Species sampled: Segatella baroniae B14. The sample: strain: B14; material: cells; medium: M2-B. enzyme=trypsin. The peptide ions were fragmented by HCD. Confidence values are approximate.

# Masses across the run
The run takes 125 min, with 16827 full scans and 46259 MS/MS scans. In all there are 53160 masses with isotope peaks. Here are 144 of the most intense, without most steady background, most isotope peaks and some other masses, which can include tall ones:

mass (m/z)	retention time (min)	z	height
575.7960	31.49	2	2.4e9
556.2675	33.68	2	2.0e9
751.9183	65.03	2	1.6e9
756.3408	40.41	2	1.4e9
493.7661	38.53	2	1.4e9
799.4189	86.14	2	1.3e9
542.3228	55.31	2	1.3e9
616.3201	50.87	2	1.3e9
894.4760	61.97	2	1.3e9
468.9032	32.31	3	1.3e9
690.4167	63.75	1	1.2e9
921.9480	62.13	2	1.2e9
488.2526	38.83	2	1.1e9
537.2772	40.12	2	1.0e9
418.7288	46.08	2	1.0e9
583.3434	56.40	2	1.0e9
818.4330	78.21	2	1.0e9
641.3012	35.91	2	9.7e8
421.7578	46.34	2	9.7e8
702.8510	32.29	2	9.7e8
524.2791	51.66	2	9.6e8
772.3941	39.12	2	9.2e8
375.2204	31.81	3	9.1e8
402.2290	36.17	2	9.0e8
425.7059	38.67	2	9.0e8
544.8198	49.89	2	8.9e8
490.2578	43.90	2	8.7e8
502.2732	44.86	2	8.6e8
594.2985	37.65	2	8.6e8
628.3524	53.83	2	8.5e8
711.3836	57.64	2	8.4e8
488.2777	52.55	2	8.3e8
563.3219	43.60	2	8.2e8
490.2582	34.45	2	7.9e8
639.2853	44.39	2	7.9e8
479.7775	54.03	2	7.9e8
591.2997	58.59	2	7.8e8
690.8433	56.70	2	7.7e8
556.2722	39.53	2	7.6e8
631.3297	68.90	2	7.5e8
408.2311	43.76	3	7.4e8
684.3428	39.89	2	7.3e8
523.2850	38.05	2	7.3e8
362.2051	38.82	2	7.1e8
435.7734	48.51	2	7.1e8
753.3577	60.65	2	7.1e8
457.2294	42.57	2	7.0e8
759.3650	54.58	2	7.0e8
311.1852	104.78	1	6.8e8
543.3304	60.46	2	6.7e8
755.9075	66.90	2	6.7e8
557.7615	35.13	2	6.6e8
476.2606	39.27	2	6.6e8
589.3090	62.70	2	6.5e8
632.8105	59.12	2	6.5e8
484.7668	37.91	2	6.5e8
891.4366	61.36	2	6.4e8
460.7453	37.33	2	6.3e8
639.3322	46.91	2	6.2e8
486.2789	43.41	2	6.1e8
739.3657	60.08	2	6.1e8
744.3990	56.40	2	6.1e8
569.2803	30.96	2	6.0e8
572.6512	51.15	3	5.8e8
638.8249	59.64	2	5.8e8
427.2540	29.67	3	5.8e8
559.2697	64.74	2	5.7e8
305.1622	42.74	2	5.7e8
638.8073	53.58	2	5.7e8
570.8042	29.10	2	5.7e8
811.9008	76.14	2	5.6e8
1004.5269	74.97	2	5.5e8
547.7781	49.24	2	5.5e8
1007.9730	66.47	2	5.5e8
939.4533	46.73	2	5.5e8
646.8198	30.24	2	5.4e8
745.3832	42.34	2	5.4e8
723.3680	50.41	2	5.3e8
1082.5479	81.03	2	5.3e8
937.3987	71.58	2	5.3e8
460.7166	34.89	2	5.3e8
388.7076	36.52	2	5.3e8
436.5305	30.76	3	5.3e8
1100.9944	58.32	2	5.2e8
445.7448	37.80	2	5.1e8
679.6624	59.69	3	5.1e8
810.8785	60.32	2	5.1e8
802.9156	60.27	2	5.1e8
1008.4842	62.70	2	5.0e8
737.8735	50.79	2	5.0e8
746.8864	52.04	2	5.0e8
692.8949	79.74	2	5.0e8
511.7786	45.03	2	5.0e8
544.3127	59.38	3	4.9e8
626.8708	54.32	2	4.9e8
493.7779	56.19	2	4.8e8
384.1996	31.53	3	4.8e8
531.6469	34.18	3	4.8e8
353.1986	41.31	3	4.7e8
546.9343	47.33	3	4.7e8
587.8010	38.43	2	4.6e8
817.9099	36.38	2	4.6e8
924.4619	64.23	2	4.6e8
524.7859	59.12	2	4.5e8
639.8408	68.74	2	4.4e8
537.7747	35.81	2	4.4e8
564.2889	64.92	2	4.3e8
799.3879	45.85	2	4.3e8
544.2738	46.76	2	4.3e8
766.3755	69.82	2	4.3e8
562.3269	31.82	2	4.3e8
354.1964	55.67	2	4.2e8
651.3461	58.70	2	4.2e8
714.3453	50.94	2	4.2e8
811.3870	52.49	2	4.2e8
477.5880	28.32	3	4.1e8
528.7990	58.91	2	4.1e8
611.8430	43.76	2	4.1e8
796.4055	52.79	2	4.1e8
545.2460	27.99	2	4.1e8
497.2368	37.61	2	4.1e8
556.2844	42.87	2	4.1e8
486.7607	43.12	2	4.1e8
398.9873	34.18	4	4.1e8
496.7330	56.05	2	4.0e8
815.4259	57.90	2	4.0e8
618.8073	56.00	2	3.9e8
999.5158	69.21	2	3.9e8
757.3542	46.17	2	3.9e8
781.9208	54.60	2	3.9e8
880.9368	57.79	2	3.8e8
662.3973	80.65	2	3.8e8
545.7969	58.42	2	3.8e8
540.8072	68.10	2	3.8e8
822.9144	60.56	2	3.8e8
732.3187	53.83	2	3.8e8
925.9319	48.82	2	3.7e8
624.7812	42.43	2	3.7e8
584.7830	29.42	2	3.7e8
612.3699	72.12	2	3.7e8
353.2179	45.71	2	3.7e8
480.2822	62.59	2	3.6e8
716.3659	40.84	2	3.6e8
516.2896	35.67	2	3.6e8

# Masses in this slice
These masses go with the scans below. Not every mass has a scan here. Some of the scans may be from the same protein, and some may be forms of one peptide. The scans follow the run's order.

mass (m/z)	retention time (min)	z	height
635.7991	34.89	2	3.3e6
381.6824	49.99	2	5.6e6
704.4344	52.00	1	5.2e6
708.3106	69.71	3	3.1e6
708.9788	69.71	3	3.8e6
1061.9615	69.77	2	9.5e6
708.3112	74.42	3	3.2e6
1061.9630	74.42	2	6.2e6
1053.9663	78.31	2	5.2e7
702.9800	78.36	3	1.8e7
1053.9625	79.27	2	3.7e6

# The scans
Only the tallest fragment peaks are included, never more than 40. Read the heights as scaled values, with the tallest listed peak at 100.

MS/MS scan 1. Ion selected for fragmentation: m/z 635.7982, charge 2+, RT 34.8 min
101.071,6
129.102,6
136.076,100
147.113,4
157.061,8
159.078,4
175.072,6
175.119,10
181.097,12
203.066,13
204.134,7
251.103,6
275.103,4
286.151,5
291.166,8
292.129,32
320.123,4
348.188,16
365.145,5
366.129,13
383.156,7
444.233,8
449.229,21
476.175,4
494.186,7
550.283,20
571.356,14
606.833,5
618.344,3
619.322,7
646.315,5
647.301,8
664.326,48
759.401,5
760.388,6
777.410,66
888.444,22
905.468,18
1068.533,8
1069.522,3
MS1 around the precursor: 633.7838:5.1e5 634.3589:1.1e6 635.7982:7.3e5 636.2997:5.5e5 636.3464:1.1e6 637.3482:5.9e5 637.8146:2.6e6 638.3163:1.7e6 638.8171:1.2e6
Call: SDYQLNTTGSGK 0.99
Protein: Outer membrane protein (PBR_0331, D8DXY2, Segatella baroniae)
Annotation:
101.071,6 immonium Q
129.102,6 y1-H2O
136.076,100 immonium Y
147.113,4 y1
157.061,8 ?
159.078,4 ?
175.072,6 a2
175.119,10 ?
181.097,12 ?
203.066,13 b2
204.134,7 y2
251.103,6 ?
275.103,4 ?
286.151,5 ?
291.166,8 y3
292.129,32 internal-YQ
320.123,4 ?
348.188,16 y4
365.145,5 ?
366.129,13 b3
383.156,7 ?
444.233,8 y9-H2O++
449.229,21 ?
476.175,4 b4-H2O
494.186,7 b4
550.283,20 y6
571.356,14 ?
606.833,5 ?
618.344,3 ?
619.322,7 ?
646.315,5 y7-H2O
647.301,8 y7-NH3
664.326,48 y7
759.401,5 y8-H2O
760.388,6 y8-NH3
777.410,66 y8
888.444,22 y9-NH3
905.468,18 y9
1068.533,8 y10
1069.522,3 ?

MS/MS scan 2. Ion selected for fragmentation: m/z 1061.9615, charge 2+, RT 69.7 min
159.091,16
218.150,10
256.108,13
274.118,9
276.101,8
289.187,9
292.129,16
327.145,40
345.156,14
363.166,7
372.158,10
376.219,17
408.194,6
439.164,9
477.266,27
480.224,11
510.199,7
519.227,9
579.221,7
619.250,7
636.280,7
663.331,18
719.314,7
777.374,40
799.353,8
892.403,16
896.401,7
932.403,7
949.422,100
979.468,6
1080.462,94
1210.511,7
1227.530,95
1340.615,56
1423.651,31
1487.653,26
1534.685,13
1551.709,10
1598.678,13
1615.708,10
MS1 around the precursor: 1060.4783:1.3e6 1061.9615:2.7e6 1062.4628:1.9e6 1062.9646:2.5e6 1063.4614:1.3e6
Call: WSAYQM[Oxidation]LFMGDNGETSAAK 0.99
Protein: Outer membrane protein (PBR_0331, D8DXY2, Segatella baroniae)
Annotation:
159.091,16 immonium W
218.150,10 y2
256.108,13 b2-H2O
274.118,9 b2
276.101,8 internal-QM[Oxidation]
289.187,9 y3
292.129,16 internal-YQ
327.145,40 b3-H2O
345.156,14 b3
363.166,7 internal-AYQ
372.158,10 ?
376.219,17 y4
408.194,6 internal-M[Oxidation]LF
439.164,9 internal-YQM[Oxidation]
477.266,27 y5
480.224,11 ?
510.199,7 internal-AYQM[Oxidation]
519.227,9 ?
579.221,7 ?
619.250,7 b5-NH3
636.280,7 b5
663.331,18 y7
719.314,7 b6-CH4SO
777.374,40 y8
799.353,8 y15-H2O++
892.403,16 y9
896.401,7 b7
932.403,7 y10-NH3
949.422,100 y10
979.468,6 b8-CH4SO
1080.462,94 y11
1210.511,7 y12-NH3
1227.530,95 y12
1340.615,56 y13
1423.651,31 y14-CH4SO
1487.653,26 y14
1534.685,13 ?
1551.709,10 y15-CH4SO
1598.678,13 y15-NH3
1615.708,10 y15

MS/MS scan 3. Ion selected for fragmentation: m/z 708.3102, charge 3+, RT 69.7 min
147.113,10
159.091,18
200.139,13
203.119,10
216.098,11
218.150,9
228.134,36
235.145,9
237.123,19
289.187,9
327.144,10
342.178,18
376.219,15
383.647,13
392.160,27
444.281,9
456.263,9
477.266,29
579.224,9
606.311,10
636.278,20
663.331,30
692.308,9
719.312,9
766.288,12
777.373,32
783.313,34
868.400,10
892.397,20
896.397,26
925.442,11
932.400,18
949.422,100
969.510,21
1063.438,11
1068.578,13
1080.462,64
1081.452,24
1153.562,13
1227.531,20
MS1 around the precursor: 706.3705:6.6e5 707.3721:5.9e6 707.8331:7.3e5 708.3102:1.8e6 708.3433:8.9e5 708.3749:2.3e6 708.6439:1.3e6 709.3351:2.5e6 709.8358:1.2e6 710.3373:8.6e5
Same neutral mass as scan 2, at another charge and at about the same time. Recurring here: that scan's y4, y5, y7, y8, y9, y10, y11 and y12.
Call: WSAYQM[Oxidation]LFMGDNGETSAAK 0.99
Protein: Outer membrane protein (PBR_0331, D8DXY2, Segatella baroniae)
Annotation:
147.113,10 y1
159.091,18 immonium W
200.139,13 y2-H2O
203.119,10 ?
216.098,11 ?
218.150,9 y2
228.134,36 ?
235.145,9 ?
237.123,19 ?
289.187,9 y3
327.144,10 b3-H2O
342.178,18 ?
376.219,15 y4
383.647,13 ?
392.160,27 ?
444.281,9 ?
456.263,9 ?
477.266,29 y5
579.224,9 ?
606.311,10 y6
636.278,20 b5
663.331,30 y7
692.308,9 ?
719.312,9 b6-CH4SO
766.288,12 b6-NH3
777.373,32 y8
783.313,34 b6
868.400,10 a7
892.397,20 y9
896.397,26 b7
925.442,11 ?
932.400,18 y10-NH3
949.422,100 y10
969.510,21 ?
1063.438,11 y11-NH3
1068.578,13 ?
1080.462,64 y11
1081.452,24 ?
1153.562,13 ?
1227.531,20 y12

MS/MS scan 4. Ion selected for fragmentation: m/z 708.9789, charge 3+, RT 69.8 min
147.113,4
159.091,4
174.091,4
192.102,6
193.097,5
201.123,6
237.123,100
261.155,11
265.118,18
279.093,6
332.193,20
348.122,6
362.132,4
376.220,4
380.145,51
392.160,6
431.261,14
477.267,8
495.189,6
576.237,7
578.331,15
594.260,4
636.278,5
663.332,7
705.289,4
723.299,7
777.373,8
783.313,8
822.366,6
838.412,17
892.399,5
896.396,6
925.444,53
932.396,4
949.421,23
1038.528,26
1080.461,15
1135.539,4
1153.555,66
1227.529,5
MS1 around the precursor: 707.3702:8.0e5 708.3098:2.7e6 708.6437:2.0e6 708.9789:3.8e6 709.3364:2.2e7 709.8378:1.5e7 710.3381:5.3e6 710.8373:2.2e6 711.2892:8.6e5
Call: WSAYQM[Oxidation]LFMGDNGETSAAK selected as M+2 0.95
Protein: Outer membrane protein (PBR_0331, D8DXY2, Segatella baroniae)
Annotation:
147.113,4 y1
159.091,4 immonium W
174.091,4 ?
192.102,6 ?
193.097,5 ?
201.123,6 y2-NH3
237.123,100 ?
261.155,11 ?
265.118,18 ?
279.093,6 ?
332.193,20 ?
348.122,6 ?
362.132,4 ?
376.220,4 y4
380.145,51 ?
392.160,6 ?
431.261,14 ?
477.267,8 y5
495.189,6 ?
576.237,7 ?
578.331,15 ?
594.260,4 ?
636.278,5 b5
663.332,7 y7
705.289,4 ?
723.299,7 ?
777.373,8 y8
783.313,8 b6
822.366,6 ?
838.412,17 ?
892.399,5 y9
896.396,6 b7
925.444,53 ?
932.396,4 y10-NH3
949.421,23 y10
1038.528,26 ?
1080.461,15 y11
1135.539,4 ?
1153.555,66 ?
1227.529,5 y12

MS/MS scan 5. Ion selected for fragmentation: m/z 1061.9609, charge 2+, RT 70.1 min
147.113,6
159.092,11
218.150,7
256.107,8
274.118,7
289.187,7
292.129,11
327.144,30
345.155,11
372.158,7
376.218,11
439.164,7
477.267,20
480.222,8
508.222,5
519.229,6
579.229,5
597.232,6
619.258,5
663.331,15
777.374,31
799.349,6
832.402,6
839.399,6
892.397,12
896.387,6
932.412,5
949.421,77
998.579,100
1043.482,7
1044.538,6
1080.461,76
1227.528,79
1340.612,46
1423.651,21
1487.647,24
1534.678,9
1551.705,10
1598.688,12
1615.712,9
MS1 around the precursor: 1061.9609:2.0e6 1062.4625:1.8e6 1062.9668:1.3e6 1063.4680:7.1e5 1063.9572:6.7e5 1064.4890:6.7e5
Same precursor as scan 2 and at about the same time. Recurring here: that scan's y8, y9, y10, y11, y12, y13, y14 and y15.
Call: WSAYQM[Oxidation]LFMGDNGETSAAK 0.99
Protein: Outer membrane protein (PBR_0331, D8DXY2, Segatella baroniae)
Annotation:
147.113,6 y1
159.092,11 immonium W
218.150,7 y2
256.107,8 b2-H2O
274.118,7 b2
289.187,7 y3
292.129,11 internal-YQ
327.144,30 b3-H2O
345.155,11 b3
372.158,7 ?
376.218,11 y4
439.164,7 internal-YQM[Oxidation]
477.267,20 y5
480.222,8 a4
508.222,5 b4
519.229,6 ?
579.229,5 ?
597.232,6 ?
619.258,5 b5-NH3
663.331,15 y7
777.374,31 y8
799.349,6 y15-H2O++
832.402,6 b7-CH4SO
839.399,6 ?
892.397,12 y9
896.387,6 b7
932.412,5 ?
949.421,77 y10
998.579,100 ?
1043.482,7 ?
1044.538,6 ?
1080.461,76 y11
1227.528,79 y12
1340.612,46 y13
1423.651,21 y14-CH4SO
1487.647,24 y14
1534.678,9 ?
1551.705,10 y15-CH4SO
1598.688,12 y15-NH3
1615.712,9 y15

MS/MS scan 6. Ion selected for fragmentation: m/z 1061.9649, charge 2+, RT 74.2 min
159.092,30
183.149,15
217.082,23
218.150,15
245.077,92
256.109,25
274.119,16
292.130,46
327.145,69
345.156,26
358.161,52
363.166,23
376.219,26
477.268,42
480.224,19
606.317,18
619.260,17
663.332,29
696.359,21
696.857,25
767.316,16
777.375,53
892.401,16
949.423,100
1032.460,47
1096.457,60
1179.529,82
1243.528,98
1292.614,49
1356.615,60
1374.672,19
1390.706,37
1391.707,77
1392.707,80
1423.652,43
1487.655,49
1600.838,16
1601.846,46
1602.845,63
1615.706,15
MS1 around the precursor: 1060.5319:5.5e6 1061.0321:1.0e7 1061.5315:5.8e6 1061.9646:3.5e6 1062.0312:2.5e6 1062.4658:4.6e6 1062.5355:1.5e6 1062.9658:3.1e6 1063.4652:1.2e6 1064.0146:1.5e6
Same neutral mass as scan 3, at another charge, but 5 min later. A modification may sit on another residue here, which would move the fragments between the two sites. The peaks in common include that scan's y2, y4, y5, y7, y8, y9 and y10.
Call: WSAYQMLFM[Oxidation]GDNGETSAAK 0.99
Protein: Outer membrane protein (PBR_0331, D8DXY2, Segatella baroniae)
Annotation:
159.092,30 immonium W
183.149,15 ?
217.082,23 ?
218.150,15 y2
245.077,92 ?
256.109,25 b2-H2O
274.119,16 b2
292.130,46 internal-YQ
327.145,69 b3-H2O
345.156,26 b3
358.161,52 ?
363.166,23 internal-AYQ
376.219,26 y4
477.268,42 y5
480.224,19 ?
606.317,18 ?
619.260,17 ?
663.332,29 y7
696.359,21 ?
696.857,25 ?
767.316,16 b6
777.375,53 y8
892.401,16 y9
949.423,100 y10
1032.460,47 y11-CH4SO
1096.457,60 y11
1179.529,82 y12-CH4SO
1243.528,98 y12
1292.614,49 y13-CH4SO
1356.615,60 y13
1374.672,19 ?
1390.706,37 ?
1391.707,77 ?
1392.707,80 ?
1423.652,43 y14-CH4SO
1487.655,49 y14
1600.838,16 ?
1601.846,46 ?
1602.845,63 ?
1615.706,15 y15

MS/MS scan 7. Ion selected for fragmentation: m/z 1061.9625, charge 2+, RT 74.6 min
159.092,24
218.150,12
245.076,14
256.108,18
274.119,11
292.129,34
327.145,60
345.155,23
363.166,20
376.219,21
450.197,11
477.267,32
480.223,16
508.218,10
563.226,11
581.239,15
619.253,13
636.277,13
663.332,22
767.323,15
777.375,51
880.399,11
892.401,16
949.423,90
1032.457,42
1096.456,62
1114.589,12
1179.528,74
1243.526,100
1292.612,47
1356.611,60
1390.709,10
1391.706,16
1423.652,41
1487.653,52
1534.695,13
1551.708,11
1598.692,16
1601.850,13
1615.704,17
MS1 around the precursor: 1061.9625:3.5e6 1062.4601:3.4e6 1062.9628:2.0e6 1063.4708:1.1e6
Same neutral mass as scan 3, in a different charge state, but 5 min later. A modification may sit on another residue here, which would move the fragments between the two sites. Shared peaks include scan 3's b5, y2, y4, y5, y7, y8, y9 and y10.
Call: WSAYQMLFM[Oxidation]GDNGETSAAK 0.99
Protein: Outer membrane protein (PBR_0331, D8DXY2, Segatella baroniae)
Annotation:
159.092,24 immonium W
218.150,12 y2
245.076,14 ?
256.108,18 b2-H2O
274.119,11 b2
292.129,34 internal-YQ
327.145,60 b3-H2O
345.155,23 b3
363.166,20 internal-AYQ
376.219,21 y4
450.197,11 internal-SAYQ
477.267,32 y5
480.223,16 a4
508.218,10 b4
563.226,11 ?
581.239,15 ?
619.253,13 b5-NH3
636.277,13 b5
663.332,22 y7
767.323,15 b6
777.375,51 y8
880.399,11 b7
892.401,16 y9
949.423,90 y10
1032.457,42 y11-CH4SO
1096.456,62 y11
1114.589,12 ?
1179.528,74 y12-CH4SO
1243.526,100 y12
1292.612,47 y13-CH4SO
1356.611,60 y13
1390.709,10 ?
1391.706,16 ?
1423.652,41 y14-CH4SO
1487.653,52 y14
1534.695,13 ?
1551.708,11 y15-CH4SO
1598.692,16 y15-NH3
1601.850,13 ?
1615.704,17 y15

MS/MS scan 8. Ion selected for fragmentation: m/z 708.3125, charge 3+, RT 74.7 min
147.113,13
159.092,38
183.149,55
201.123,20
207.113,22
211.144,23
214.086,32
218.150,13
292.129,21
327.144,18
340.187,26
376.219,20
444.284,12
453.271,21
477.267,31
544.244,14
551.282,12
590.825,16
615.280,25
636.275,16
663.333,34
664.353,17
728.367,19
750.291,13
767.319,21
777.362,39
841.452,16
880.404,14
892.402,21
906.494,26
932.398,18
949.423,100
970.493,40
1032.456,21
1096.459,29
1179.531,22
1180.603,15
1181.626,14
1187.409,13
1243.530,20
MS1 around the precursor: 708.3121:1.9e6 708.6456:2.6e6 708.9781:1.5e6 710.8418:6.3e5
Same neutral mass as scan 6, in a different charge state and at about the same time. The peaks in common include that scan's y2, y4, y5, y7, y9, y10, y11 and y12.
Call: WSAYQMLFM[Oxidation]GDNGETSAAK 0.99
Protein: Outer membrane protein (PBR_0331, D8DXY2, Segatella baroniae)
Annotation:
147.113,13 y1
159.092,38 immonium W
183.149,55 ?
201.123,20 y2-NH3
207.113,22 ?
211.144,23 ?
214.086,32 ?
218.150,13 y2
292.129,21 internal-YQ
327.144,18 b3-H2O
340.187,26 ?
376.219,20 y4
444.284,12 ?
453.271,21 ?
477.267,31 y5
544.244,14 ?
551.282,12 ?
590.825,16 ?
615.280,25 ?
636.275,16 b5
663.333,34 y7
664.353,17 ?
728.367,19 ?
750.291,13 b6-NH3
767.319,21 b6
777.362,39 ?
841.452,16 ?
880.404,14 b7
892.402,21 y9
906.494,26 ?
932.398,18 y10-NH3
949.423,100 y10
970.493,40 ?
1032.456,21 y11-CH4SO
1096.459,29 y11
1179.531,22 y12-CH4SO
1180.603,15 ?
1181.626,14 ?
1187.409,13 ?
1243.530,20 y12

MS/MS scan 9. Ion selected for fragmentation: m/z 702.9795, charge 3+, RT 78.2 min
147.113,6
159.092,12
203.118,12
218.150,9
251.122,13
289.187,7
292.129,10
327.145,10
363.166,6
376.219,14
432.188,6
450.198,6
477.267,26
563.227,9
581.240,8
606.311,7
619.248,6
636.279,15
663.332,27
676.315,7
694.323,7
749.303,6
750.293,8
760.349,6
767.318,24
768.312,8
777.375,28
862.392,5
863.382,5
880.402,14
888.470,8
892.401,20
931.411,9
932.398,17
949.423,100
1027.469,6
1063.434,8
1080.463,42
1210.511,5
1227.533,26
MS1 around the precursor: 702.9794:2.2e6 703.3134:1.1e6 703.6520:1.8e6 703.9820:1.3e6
Compared with scan 5, this peptide measures about 15.99 Da lighter. Recurring here: that scan's y4, y5, y7, y8, y9, y10, y11 and y12. Moved by the same mass: scan 5's b7 to 880.402.
Call: WSAYQMLFMGDNGETSAAK 0.99
Protein: Outer membrane protein (PBR_0331, D8DXY2, Segatella baroniae)
Annotation:
147.113,6 y1
159.092,12 immonium W
203.118,12 ?
218.150,9 y2
251.122,13 ?
289.187,7 y3
292.129,10 internal-YQ
327.145,10 b3-H2O
363.166,6 internal-AYQ
376.219,14 y4
432.188,6 ?
450.198,6 internal-SAYQ
477.267,26 y5
563.227,9 ?
581.240,8 ?
606.311,7 y6
619.248,6 b5-NH3
636.279,15 b5
663.332,27 y7
676.315,7 ?
694.323,7 ?
749.303,6 b6-H2O
750.293,8 b6-NH3
760.349,6 y8-NH3
767.318,24 b6
768.312,8 ?
777.375,28 y8
862.392,5 b7-H2O
863.382,5 b7-NH3
880.402,14 b7
888.470,8 ?
892.401,20 y9
931.411,9 y10-H2O
932.398,17 y10-NH3
949.423,100 y10
1027.469,6 b8
1063.434,8 y11-NH3
1080.463,42 y11
1210.511,5 y12-NH3
1227.533,26 y12

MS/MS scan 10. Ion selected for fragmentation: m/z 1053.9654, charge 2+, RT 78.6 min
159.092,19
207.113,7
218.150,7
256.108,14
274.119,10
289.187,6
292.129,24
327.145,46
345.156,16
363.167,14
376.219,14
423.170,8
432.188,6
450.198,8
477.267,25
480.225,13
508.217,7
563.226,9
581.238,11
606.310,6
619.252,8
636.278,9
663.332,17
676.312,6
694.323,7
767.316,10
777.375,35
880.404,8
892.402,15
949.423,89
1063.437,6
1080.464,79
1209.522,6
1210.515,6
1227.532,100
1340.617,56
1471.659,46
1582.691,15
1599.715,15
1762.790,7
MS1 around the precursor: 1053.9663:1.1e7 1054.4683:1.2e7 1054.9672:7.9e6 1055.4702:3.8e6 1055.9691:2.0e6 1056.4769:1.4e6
Same neutral mass as scan 9, at another charge and at about the same time. Shared peaks include scan 9's y5, y6, y7, y8, y9, y10, y11 and y12.
Call: WSAYQMLFMGDNGETSAAK 0.99
Protein: Outer membrane protein (PBR_0331, D8DXY2, Segatella baroniae)
Annotation:
159.092,19 immonium W
207.113,7 ?
218.150,7 y2
256.108,14 b2-H2O
274.119,10 b2
289.187,6 y3
292.129,24 internal-YQ
327.145,46 b3-H2O
345.156,16 b3
363.167,14 internal-AYQ
376.219,14 y4
423.170,8 internal-YQM
432.188,6 ?
450.198,8 internal-SAYQ
477.267,25 y5
480.225,13 a4
508.217,7 b4
563.226,9 ?
581.238,11 ?
606.310,6 y6
619.252,8 b5-NH3
636.278,9 b5
663.332,17 y7
676.312,6 ?
694.323,7 ?
767.316,10 b6
777.375,35 y8
880.404,8 b7
892.402,15 y9
949.423,89 y10
1063.437,6 y11-NH3
1080.464,79 y11
1209.522,6 y12-H2O
1210.515,6 y12-NH3
1227.532,100 y12
1340.617,56 y13
1471.659,46 y14
1582.691,15 y15-NH3
1599.715,15 y15
1762.790,7 y16

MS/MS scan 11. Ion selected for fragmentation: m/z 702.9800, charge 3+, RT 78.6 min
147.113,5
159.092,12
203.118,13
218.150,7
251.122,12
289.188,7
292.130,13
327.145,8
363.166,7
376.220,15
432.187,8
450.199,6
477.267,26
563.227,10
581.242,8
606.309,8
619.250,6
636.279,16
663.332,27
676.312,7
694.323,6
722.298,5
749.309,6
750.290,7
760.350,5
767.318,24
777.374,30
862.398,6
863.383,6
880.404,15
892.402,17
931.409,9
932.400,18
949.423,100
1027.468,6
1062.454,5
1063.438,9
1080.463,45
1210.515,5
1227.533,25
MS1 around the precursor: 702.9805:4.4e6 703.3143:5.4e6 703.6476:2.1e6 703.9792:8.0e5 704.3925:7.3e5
Same precursor as scan 9 and at about the same time. The peaks in common include scan 9's y5, y6, y7, y8, y9, y10, y11 and y12.
Call: WSAYQMLFMGDNGETSAAK 0.99
Protein: Outer membrane protein (PBR_0331, D8DXY2, Segatella baroniae)
Annotation:
147.113,5 y1
159.092,12 immonium W
203.118,13 ?
218.150,7 y2
251.122,12 ?
289.188,7 y3
292.130,13 internal-YQ
327.145,8 b3-H2O
363.166,7 internal-AYQ
376.220,15 y4
432.187,8 ?
450.199,6 internal-SAYQ
477.267,26 y5
563.227,10 ?
581.242,8 ?
606.309,8 y6
619.250,6 b5-NH3
636.279,16 b5
663.332,27 y7
676.312,7 ?
694.323,6 ?
722.298,5 ?
749.309,6 b6-H2O
750.290,7 b6-NH3
760.350,5 y8-NH3
767.318,24 b6
777.374,30 y8
862.398,6 b7-H2O
863.383,6 b7-NH3
880.404,15 b7
892.402,17 y9
931.409,9 y10-H2O
932.400,18 y10-NH3
949.423,100 y10
1027.468,6 b8
1062.454,5 y11-H2O
1063.438,9 y11-NH3
1080.463,45 y11
1210.515,5 y12-NH3
1227.533,25 y12

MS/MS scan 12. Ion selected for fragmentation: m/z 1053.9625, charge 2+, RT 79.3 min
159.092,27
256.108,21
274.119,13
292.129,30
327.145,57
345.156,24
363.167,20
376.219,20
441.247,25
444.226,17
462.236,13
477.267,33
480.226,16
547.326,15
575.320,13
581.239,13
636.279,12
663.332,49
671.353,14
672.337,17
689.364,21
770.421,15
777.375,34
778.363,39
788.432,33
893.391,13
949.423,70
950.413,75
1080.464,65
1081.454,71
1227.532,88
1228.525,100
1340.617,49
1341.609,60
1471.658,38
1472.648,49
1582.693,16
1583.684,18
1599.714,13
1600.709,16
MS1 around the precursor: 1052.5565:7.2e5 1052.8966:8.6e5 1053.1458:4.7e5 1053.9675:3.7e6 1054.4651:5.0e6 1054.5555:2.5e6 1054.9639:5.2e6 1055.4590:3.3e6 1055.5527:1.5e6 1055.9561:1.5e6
The same precursor as scan 10. Recurring here: that scan's y7, y8, y10, y11, y12, y13, y14 and y15.
Call: WSAYQMLFMGDNGETSAAK 0.99
Protein: Outer membrane protein (PBR_0331, D8DXY2, Segatella baroniae)
Annotation:
159.092,27 immonium W
256.108,21 b2-H2O
274.119,13 b2
292.129,30 internal-YQ
327.145,57 b3-H2O
345.156,24 b3
363.167,20 internal-AYQ
376.219,20 y4
441.247,25 ?
444.226,17 ?
462.236,13 ?
477.267,33 y5
480.226,16 ?
547.326,15 ?
575.320,13 ?
581.239,13 ?
636.279,12 b5
663.332,49 y7
671.353,14 ?
672.337,17 ?
689.364,21 ?
770.421,15 ?
777.375,34 y8
778.363,39 ?
788.432,33 ?
893.391,13 ?
949.423,70 y10
950.413,75 ?
1080.464,65 y11
1081.454,71 ?
1227.532,88 y12
1228.525,100 y12 iso1
1340.617,49 y13
1341.609,60 y13 iso1
1471.658,38 y14
1472.648,49 ?
1582.693,16 y15-NH3
1583.684,18 y15-NH3 iso1
1599.714,13 y15
1600.709,16 y15 iso1

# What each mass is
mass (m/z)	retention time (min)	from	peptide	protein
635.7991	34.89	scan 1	SDYQLNTTGSGK	Outer membrane protein (D8DXY2)
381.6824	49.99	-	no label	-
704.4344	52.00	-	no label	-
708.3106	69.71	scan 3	WSAYQM[Oxidation]LFMGDNGETSAAK	Outer membrane protein (D8DXY2)
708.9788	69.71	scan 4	WSAYQM[Oxidation]LFMGDNGETSAAK selected as M+2	Outer membrane protein (D8DXY2)
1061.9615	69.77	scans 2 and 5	WSAYQM[Oxidation]LFMGDNGETSAAK	Outer membrane protein (D8DXY2)
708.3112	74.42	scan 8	WSAYQMLFM[Oxidation]GDNGETSAAK	Outer membrane protein (D8DXY2)
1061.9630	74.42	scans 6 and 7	WSAYQMLFM[Oxidation]GDNGETSAAK	Outer membrane protein (D8DXY2)
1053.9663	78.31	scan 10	WSAYQMLFMGDNGETSAAK	Outer membrane protein (D8DXY2)
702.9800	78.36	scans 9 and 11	WSAYQMLFMGDNGETSAAK	Outer membrane protein (D8DXY2)
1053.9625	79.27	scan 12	WSAYQMLFMGDNGETSAAK	Outer membrane protein (D8DXY2)

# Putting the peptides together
- Scans 1, 2, 3, 4, 5, 6, 7, 8, 9, 10, 11 and 12: 2 peptides of Outer membrane protein (PBR_0331, D8DXY2, Segatella baroniae). These scans cover residues 252-282 of its 537 residues.